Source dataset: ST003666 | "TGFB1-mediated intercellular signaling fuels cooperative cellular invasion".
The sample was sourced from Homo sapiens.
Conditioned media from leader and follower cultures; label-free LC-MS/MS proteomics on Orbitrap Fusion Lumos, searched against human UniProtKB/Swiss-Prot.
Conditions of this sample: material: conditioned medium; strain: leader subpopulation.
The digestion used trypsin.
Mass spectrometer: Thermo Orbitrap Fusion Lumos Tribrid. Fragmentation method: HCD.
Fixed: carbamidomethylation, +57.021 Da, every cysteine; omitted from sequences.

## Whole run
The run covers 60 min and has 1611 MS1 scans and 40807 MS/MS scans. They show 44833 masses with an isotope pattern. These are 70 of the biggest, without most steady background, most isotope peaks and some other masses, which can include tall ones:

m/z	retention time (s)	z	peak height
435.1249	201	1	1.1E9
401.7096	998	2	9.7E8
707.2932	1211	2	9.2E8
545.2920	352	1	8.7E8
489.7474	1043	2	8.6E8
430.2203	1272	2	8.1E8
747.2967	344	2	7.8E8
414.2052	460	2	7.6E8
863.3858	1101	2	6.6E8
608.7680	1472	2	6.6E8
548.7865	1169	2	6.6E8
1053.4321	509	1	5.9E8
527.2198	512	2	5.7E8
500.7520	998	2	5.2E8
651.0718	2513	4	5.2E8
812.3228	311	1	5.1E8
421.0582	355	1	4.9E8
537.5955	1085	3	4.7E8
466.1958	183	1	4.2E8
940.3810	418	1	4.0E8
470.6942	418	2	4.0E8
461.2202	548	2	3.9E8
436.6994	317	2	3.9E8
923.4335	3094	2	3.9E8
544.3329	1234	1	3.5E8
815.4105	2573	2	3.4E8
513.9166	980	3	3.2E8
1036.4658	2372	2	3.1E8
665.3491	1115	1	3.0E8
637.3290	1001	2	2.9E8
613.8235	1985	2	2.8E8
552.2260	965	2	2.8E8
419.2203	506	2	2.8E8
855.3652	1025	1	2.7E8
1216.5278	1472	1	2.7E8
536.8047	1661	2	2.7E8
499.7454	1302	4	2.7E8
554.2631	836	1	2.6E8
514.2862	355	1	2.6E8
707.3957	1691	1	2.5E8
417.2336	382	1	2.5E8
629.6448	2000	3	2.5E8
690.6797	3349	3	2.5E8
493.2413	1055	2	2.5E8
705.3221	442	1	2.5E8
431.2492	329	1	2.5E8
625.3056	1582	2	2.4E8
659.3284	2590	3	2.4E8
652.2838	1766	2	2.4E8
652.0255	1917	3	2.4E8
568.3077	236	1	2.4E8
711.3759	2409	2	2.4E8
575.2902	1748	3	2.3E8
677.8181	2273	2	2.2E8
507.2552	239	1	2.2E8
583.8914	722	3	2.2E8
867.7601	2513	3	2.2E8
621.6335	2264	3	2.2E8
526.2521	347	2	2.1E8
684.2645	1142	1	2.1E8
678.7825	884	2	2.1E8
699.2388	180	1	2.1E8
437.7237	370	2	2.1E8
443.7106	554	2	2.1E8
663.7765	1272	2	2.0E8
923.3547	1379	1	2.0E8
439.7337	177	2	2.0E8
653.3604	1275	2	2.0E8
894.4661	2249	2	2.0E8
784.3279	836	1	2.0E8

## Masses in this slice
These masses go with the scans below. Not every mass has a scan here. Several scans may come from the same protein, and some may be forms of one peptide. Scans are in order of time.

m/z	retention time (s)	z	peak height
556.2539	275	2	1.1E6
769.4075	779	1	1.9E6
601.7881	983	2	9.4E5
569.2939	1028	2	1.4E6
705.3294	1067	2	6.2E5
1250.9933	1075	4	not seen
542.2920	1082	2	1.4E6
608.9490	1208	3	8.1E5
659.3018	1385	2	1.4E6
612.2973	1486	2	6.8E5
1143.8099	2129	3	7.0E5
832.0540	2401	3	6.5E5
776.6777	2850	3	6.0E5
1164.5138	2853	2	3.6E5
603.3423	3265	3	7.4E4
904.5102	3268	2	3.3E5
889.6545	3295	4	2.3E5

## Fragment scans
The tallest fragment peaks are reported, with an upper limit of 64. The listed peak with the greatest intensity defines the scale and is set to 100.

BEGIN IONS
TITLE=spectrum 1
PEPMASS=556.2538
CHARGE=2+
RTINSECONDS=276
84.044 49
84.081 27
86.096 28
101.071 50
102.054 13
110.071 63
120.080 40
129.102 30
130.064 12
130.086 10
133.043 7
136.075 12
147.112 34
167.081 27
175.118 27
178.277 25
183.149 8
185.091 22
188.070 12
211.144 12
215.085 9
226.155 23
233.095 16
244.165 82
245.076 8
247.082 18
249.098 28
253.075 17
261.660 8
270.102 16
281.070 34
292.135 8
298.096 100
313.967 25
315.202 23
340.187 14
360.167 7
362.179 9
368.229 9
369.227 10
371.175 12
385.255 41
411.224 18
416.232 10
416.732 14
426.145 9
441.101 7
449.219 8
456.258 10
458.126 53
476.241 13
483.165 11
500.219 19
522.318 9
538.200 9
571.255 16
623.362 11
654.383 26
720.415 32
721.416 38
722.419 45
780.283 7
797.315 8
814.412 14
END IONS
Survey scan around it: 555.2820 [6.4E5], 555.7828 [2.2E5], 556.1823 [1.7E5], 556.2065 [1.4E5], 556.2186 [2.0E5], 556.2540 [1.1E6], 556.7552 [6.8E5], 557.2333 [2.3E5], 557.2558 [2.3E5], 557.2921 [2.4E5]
ID: CHCPLEAPK, probability 99%
From: CCN family member 1 (CCN1, O00622)
Fragment ions: imm. E-H2O (84.044), imm. K-NH3 (84.081), imm. L/I (86.096), imm. E (102.054), imm. H (110.071), y1-H2O (129.102), y1-NH3 (130.086), a1 (133.043), y1 (147.112), y2-H2O (226.155), y2 (244.165), a2 (270.102), b2 (298.096), y3 (315.202), internal PLE (340.187), internal CPL (371.175), internal PLEA (411.224), b3 (458.126), y8++ (476.241), internal CPLE (500.219), y6 (654.383), y7 (814.412)

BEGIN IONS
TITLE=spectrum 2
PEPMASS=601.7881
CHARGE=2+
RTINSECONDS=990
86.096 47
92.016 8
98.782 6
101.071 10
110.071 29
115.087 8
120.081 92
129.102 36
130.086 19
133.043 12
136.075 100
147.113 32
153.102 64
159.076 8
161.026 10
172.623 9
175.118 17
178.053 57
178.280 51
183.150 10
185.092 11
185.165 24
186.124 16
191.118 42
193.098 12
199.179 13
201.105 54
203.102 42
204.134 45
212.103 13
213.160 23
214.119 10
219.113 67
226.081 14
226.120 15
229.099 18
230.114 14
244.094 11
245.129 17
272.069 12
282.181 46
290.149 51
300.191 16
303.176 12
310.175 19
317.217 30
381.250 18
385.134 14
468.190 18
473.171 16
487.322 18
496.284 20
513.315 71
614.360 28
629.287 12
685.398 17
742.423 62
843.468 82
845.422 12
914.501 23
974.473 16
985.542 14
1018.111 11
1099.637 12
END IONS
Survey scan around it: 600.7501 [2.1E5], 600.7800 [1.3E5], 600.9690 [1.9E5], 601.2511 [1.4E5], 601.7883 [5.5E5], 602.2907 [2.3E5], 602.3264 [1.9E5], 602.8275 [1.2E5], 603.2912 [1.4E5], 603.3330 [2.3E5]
ID: PMEDQDGLLGK, probability 99%
From: CCN family member 1 (CCN1, O00622)
Fragment ions: imm. L/I (86.096), imm. Q (101.071), y1-H2O (129.102), y1-NH3 (130.086), y1 (147.113), y2-H2O (186.124), a2 (201.105), y2 (204.134), b2 (229.099), y3-NH3 (300.191), y3 (317.217), b4 (473.171), y5 (487.322), y8 (845.422), y9 (974.473)

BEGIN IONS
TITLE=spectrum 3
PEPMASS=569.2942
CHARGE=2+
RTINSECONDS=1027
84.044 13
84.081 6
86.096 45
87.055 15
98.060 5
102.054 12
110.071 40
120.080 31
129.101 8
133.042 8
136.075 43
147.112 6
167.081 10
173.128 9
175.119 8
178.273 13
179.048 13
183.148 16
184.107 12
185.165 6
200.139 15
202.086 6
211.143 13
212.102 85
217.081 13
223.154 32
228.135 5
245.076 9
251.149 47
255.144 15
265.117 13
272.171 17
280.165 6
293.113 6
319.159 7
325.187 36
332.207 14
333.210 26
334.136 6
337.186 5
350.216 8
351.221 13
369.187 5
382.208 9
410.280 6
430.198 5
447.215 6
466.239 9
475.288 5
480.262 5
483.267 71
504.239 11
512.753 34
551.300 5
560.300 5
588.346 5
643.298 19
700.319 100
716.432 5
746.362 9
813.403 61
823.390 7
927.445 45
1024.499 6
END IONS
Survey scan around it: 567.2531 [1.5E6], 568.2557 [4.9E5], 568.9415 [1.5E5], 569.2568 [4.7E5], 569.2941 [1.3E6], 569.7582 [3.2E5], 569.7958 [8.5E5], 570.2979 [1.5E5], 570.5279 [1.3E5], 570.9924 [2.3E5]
ID: LPNLGCPNPR, probability 99%
From: CCN family member 1 (CCN1, O00622)
Fragment ions: imm. L/I (86.096), imm. N (87.055), imm. C(cam) (133.042), y1 (175.119), a2 (183.148), internal PN-CO (184.107), internal NL-CO (200.139), b2 (211.143), internal PN (212.102), internal NL (228.135), y2-NH3 (255.144), y2 (272.171), b3 (325.187), y3-NH3 (369.187), internal PNLG (382.208), y4-NH3 (466.239), y4 (483.267), y9-NH3++ (504.239), y9++ (512.753), y5 (643.298), y6 (700.319), y7 (813.403), y8 (927.445), y9 (1024.499)

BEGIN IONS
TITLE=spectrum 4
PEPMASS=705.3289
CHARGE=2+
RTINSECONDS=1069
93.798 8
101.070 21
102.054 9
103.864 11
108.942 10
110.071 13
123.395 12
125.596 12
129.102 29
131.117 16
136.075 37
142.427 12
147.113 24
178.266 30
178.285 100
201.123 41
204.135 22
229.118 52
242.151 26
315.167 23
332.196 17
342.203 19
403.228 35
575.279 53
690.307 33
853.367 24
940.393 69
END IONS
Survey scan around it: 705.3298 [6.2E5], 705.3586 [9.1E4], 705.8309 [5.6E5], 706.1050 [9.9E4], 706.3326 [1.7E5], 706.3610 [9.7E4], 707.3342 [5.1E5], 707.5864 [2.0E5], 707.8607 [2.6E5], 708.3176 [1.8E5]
ID: LDLQSYDGDAQGK, probability 99%
From: Spermine synthase (SMS, P52788)
Fragment ions: imm. Q (101.070), y1-H2O (129.102), imm. Y (136.075), y1 (147.113), a2 (201.123), y2 (204.135), b2 (229.118), internal LQ (242.151), y3-NH3 (315.167), y3 (332.196), b3 (342.203), y4 (403.228), y6 (575.279), y7 (690.307), y8 (853.367), y9 (940.393)

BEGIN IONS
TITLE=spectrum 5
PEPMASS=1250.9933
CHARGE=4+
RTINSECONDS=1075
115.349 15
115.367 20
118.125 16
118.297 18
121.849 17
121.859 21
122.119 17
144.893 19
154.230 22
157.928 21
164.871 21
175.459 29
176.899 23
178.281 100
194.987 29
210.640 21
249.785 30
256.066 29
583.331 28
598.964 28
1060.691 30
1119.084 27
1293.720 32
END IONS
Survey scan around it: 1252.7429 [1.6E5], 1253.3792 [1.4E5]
ID: unidentified

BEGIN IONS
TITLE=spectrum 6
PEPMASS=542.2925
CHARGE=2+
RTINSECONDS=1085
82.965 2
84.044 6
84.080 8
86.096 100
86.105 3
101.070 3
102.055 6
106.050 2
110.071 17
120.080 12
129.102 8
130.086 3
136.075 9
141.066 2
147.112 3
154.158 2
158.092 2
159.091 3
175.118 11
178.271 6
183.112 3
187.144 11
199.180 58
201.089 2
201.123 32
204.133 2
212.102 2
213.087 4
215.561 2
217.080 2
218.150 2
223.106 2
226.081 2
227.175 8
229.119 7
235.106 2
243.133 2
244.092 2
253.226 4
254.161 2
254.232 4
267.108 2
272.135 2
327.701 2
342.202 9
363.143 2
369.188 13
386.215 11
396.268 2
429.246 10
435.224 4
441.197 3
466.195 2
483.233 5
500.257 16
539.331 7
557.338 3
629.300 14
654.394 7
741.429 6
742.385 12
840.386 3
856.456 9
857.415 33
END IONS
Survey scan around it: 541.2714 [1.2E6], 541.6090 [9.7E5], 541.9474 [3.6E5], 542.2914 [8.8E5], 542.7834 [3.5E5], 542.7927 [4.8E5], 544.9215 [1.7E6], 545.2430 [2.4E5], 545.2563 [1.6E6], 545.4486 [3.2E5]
ID: LIDIENPNR, probability 99%
From: 28 kDa heat- and acid-stable phosphoprotein (PDAP1, Q13442)
Fragment ions: imm. E-H2O (84.044), imm. L/I (86.096), imm. E (102.055), y1-NH3 (158.092), y1 (175.118), a2 (199.180), internal ID-CO (201.123), internal NP (212.102), internal EN-H2O (226.081), b2 (227.175), internal ID (229.119), internal IE (243.133), internal EN (244.092), y2-NH3 (272.135), b3 (342.202), y3-NH3 (369.188), y3 (386.215), y4-NH3 (483.233), y4 (500.257), y5 (629.300), y6 (742.385), y7-NH3 (840.386), y7 (857.415)

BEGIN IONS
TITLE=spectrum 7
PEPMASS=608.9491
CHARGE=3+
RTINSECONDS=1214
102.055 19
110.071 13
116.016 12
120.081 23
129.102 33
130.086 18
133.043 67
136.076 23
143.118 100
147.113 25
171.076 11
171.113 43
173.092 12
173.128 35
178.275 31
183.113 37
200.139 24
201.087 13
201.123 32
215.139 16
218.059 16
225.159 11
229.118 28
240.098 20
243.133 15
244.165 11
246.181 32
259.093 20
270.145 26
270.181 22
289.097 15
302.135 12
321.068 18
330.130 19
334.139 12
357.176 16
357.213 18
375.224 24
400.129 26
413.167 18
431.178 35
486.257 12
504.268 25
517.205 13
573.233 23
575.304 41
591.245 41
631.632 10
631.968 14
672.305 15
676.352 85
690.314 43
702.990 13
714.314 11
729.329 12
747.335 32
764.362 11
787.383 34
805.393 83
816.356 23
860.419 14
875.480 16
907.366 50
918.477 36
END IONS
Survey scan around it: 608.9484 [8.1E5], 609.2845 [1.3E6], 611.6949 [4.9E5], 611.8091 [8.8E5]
ID: KMEDSVGCLETAEEVK, probability 99%
From: Myosin-9 (MYH9, P35579)
Fragment ions: imm. E (102.055), y1-H2O (129.102), y1-NH3 (130.086), imm. C(cam) (133.043), y1 (147.113), y2 (246.181), internal DSV (302.135), internal AEE (330.130), y3-H2O (357.213), y3 (375.224), internal EDSV (431.178), y4-H2O (486.257), y4 (504.268), b5-H2O (573.233), y5 (575.304), b5 (591.245), b6-H2O (672.305), y6 (676.352), b6 (690.314), b7-H2O (729.329), b7 (747.335), y7-H2O (787.383), y7 (805.393), b8 (907.366), y8 (918.477)

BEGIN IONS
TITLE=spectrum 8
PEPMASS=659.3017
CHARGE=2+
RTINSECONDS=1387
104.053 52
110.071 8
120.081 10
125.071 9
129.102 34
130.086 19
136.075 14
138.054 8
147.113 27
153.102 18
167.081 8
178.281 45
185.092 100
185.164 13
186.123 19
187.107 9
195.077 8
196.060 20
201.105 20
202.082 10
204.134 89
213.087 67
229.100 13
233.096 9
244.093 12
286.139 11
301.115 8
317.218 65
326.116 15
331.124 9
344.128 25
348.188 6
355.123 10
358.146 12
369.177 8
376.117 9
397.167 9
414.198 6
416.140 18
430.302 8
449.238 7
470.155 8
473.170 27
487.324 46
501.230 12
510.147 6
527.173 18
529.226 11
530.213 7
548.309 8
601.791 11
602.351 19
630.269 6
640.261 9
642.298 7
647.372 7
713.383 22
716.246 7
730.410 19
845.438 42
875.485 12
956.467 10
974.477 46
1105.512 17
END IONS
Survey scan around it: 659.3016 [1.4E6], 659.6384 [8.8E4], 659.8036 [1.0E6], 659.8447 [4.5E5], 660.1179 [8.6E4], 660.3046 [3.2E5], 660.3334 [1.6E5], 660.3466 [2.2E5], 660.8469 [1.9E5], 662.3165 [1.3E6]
Compared with scan 2, the neutral mass is about 115.03 Da heavier. Recurring here: that scan's y1, y2, y3, y5, y8 and y9. Moved by the same mass: scan 2's b2 to 344.128 (b3 here).
ID: DPMEDQDGLLGK, probability 99%
From: CCN family member 1 (CCN1, O00622)
Fragment ions: imm. M (104.053), y1-H2O (129.102), y1-NH3 (130.086), y1 (147.113), a2 (185.092), y2-H2O (186.123), y2-NH3 (187.107), b2-H2O (195.077), internal PM-CO (201.105), y2 (204.134), b2 (213.087), internal PM (229.100), internal DQ (244.093), internal DGL (286.139), internal QDG (301.115), y3 (317.218), b3-H2O (326.116), b3 (344.128), internal MED (376.117), internal QDGL (414.198), internal DQDG (416.140), y4 (430.302), b4 (473.170), y5 (487.324), y11++ (601.791), y6 (602.351), y7-NH3 (713.383), y7 (730.410), y8 (845.438), y9-H2O (956.467), y9 (974.477), y10 (1105.512)

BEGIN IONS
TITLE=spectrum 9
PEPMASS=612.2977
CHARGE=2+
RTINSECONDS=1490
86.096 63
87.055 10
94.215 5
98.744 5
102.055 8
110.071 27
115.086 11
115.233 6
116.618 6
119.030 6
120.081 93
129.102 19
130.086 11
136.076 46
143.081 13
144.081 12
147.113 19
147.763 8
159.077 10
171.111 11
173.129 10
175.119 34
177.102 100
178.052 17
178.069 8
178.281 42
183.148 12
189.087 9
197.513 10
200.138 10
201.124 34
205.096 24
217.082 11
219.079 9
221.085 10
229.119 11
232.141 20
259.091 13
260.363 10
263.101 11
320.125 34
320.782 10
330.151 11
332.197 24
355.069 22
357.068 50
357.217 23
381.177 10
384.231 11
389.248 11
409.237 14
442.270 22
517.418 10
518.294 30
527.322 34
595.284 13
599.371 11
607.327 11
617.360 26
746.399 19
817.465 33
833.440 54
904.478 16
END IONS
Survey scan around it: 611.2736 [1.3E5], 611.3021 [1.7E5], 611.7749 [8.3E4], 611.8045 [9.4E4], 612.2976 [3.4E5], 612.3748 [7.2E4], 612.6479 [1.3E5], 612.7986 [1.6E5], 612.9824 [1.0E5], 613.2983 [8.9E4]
ID: GFDASEVELTR, probability 99%
From: CCN family member 1 (CCN1, O00622)
Fragment ions: imm. L/I (86.096), imm. E (102.055), imm. F (120.081), y1 (175.119), a2 (177.102), b2 (205.096), b3 (320.125), y3 (389.248), y4 (518.294), y5 (617.360), y6 (746.399), y7 (833.440), y8 (904.478)

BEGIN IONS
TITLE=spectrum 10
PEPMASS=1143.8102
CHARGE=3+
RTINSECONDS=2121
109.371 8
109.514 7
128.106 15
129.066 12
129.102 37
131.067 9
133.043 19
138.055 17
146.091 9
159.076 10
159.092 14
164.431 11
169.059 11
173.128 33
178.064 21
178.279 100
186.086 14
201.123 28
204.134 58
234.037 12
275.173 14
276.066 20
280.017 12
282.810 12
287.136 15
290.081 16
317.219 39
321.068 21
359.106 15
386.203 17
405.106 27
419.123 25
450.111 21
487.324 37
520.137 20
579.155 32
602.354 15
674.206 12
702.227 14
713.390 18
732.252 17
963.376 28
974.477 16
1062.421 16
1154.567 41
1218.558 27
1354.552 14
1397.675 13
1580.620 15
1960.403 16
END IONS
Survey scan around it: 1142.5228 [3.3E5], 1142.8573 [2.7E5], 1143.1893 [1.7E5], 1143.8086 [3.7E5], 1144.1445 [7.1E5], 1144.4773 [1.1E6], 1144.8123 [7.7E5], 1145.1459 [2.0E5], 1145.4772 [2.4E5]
Relative to scan 8, the neutral mass is about 2111.82 Da heavier. The peaks in common include scan 8's y2, y3, y5, y6 and y9.
ID: VTGQCCEEWVCDEDSIKDPM[Oxidation]EDQDGLLGK, probability 90%
From: CCN family member 1 (CCN1, O00622)
Fragment ions: y1-H2O (129.102), imm. C(cam) (133.043), imm. W (159.092), a2 (173.128), b2 (201.123), y2 (204.134), internal TGQ (287.136), y3 (317.219), b4 (386.203), internal CDE (405.106), internal CEE (419.123), internal CCE (450.111), y5 (487.324), internal CDED (520.137), internal CCEE (579.155), y6 (602.354), y7-NH3 (713.390), internal PM[Oxidation]EDQD (732.252), y9 (974.477), y11-CH4SO (1154.567), y11 (1218.558)

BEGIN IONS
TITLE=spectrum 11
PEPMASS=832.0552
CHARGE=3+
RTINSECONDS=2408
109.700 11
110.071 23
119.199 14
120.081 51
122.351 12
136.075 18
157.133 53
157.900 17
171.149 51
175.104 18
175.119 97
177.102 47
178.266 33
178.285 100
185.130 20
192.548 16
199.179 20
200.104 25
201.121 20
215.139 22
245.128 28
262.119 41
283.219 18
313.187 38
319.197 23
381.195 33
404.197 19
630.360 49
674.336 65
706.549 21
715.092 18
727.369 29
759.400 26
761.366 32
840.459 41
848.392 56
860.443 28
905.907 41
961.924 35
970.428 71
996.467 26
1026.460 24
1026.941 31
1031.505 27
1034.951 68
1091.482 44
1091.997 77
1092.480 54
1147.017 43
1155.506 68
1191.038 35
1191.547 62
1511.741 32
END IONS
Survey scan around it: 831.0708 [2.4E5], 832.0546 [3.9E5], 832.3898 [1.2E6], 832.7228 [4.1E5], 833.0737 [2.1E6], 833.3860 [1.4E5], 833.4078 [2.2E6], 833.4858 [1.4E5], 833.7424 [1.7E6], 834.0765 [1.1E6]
ID: IAQLEEELEEEQGNTELINDR, carrying a sodium ion in place of a proton (+21.982 Da) at an undetermined site, probability 90%
From: Myosin-9 (MYH9, P35579)
Fragment ions: a2 (157.133), y1 (175.119), b2 (185.130), b3 (313.187), y3 (404.197), y5 (630.360), y6 (759.400), y7 (860.443), y15++ (905.907), y16-NH3++ (961.924), y16++ (970.428), y9 (1031.505), y17++ (1034.951), y18++ (1091.482), y19-NH3++ (1147.017), y19++ (1155.506), y20++ (1191.038), y20++ 13C (1191.547)

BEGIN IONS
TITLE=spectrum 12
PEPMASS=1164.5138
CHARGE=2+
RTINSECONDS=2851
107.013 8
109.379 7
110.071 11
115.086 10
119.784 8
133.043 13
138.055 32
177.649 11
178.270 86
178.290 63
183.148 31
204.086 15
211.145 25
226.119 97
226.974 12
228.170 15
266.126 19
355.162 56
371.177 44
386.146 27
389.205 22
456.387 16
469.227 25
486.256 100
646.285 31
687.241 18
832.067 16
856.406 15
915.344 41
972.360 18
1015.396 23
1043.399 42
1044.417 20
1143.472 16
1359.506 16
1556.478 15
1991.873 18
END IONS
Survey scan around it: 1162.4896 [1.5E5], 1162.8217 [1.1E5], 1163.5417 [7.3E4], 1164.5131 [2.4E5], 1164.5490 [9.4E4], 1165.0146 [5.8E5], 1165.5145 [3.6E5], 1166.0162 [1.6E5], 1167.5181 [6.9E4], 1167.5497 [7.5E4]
ID: HQCTCIDGAVGCIPLCPQEL, probability 90%
From: CCN family member 1 (CCN1, O00622)
Fragment ions: imm. H (110.071), imm. C(cam) (133.043), b2 (266.126), internal PQE (355.162), internal CIP (371.177), internal CPQ (386.146), y3 (389.205), y4-NH3 (469.227), y4 (486.256), y5 (646.285), b5 (687.241), b7 (915.344), b8 (972.360), b9 (1043.399), b12 (1359.506)

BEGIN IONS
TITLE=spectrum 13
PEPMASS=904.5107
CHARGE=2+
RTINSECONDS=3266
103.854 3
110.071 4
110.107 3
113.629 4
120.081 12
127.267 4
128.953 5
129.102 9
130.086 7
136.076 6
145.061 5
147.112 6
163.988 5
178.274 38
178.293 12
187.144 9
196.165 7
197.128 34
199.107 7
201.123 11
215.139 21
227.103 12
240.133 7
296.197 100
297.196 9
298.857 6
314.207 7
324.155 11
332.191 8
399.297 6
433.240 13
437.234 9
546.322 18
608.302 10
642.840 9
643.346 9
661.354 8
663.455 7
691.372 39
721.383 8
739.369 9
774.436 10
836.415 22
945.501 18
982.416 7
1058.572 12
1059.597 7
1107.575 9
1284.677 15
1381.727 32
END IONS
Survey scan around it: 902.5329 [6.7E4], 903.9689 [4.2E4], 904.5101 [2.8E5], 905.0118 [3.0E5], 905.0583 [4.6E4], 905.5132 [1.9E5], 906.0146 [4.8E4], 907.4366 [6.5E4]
ID: LTVLPPELGNLDLTGQK, probability 99%
From: Ras suppressor protein 1 (RSU1, Q15404)
Fragment ions: y1-H2O (129.102), y1-NH3 (130.086), y1 (147.112), a2 (187.144), b2-H2O (197.128), internal PE-CO (199.107), internal TV (201.123), b2 (215.139), internal PE (227.103), b3-H2O (296.197), b3 (314.207), internal PPE (324.155), y3 (332.191), y4 (433.240), y5 (546.322), internal PPELGN (608.302), y12++ (642.840), y6-H2O (643.346), y6 (661.354), y13++ (691.372), y7 (774.436), y9 (945.501), y10 (1058.572), y12 (1284.677), y13 (1381.727)

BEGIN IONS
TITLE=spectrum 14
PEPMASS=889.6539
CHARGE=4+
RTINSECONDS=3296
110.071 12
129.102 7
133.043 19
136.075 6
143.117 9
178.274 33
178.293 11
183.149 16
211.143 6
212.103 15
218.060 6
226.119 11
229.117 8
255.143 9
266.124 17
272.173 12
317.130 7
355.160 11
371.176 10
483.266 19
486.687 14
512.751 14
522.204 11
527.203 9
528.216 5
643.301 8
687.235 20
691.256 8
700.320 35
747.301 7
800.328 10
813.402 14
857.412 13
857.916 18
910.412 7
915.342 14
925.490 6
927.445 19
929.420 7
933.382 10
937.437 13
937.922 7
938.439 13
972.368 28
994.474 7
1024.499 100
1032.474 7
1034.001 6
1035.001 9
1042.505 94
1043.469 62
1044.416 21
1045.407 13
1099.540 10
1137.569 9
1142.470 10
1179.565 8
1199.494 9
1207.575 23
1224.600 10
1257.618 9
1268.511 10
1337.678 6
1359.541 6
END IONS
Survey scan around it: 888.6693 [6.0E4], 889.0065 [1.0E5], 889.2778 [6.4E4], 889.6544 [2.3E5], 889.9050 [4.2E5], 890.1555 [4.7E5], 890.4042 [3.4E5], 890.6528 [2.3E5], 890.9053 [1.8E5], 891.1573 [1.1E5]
Compared with scan 12, the neutral mass is about 1227.57 Da heavier. The peaks in common include scan 12's b2, b5, b7 and b8.
ID: HQCTCIDGAVGCIPLCPQELSLPNLGCPNPR, carrying a sodium ion in place of a proton (+21.982 Da) at an undetermined site, probability 90%
From: CCN family member 1 (CCN1, O00622)
Fragment ions: imm. H (110.071), imm. C(cam) (133.043), internal IP-CO (183.149), internal IP (211.143), internal PN (212.103), internal GC (218.060), internal PQ (226.119), internal ID (229.117), y2-NH3 (255.143), b2 (266.124), y2 (272.173), internal VGC (317.130), internal CIP (371.176), y4 (483.266), b8++ (486.687), y9++ (512.751), b9++ (522.204), b4 (527.203), y5 (643.301), b5 (687.235), y6 (700.320), b6 (800.328), y7 (813.402), y15++ (857.412), y15++ 13C (857.916), y8-NH3 (910.412), b7 (915.342), y8 (927.445), y16++ (937.437), b8 (972.368), y9 (1024.499), y18-NH3++ (1034.001), y18++ (1042.505), y10 (1137.569), b10 (1142.470), b11 (1199.494), y21++ (1207.575), y11 (1224.600), b12 (1359.541)

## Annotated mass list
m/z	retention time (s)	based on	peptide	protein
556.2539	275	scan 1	CHCPLEAPK	CCN1
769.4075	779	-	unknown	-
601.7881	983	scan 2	PMEDQDGLLGK	CCN1
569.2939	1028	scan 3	LPNLGCPNPR	CCN1
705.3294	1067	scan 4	LDLQSYDGDAQGK	SMS
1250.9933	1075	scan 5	unknown	-
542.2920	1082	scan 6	LIDIENPNR	PDAP1
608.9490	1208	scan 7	KMEDSVGCLETAEEVK	MYH9
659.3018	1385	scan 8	DPMEDQDGLLGK	CCN1
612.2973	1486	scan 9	GFDASEVELTR	CCN1
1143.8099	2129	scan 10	VTGQCCEEWVCDEDSIKDPM[Oxidation]EDQDGLLGK	CCN1
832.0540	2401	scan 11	IAQLEEELEEEQGNTELINDR and a sodium ion in place of a proton (+21.982 Da), position not fixed by the fragments	MYH9
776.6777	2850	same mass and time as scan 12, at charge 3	HQCTCIDGAVGCIPLCPQEL	CCN1
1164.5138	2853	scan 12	HQCTCIDGAVGCIPLCPQEL	CCN1
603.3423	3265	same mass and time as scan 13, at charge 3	LTVLPPELGNLDLTGQK	RSU1
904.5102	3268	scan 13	LTVLPPELGNLDLTGQK	RSU1
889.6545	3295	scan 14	HQCTCIDGAVGCIPLCPQELSLPNLGCPNPR, carrying a sodium ion in place of a proton (+21.982 Da) at an undetermined site	CCN1

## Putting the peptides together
- Scans 1, 2, 3, 8, 9, 10, 12 and 14: 8 peptides of CCN family member 1 (CCN1, O00622). These scans cover residues 30-38, 119-149, 153-181 and 184-194 of its 381 residues.
- Scans 7 and 11: 2 peptides of Myosin-9 (MYH9, P35579). These scans cover residues 1372-1387 and 1731-1751 of its 1960 residues.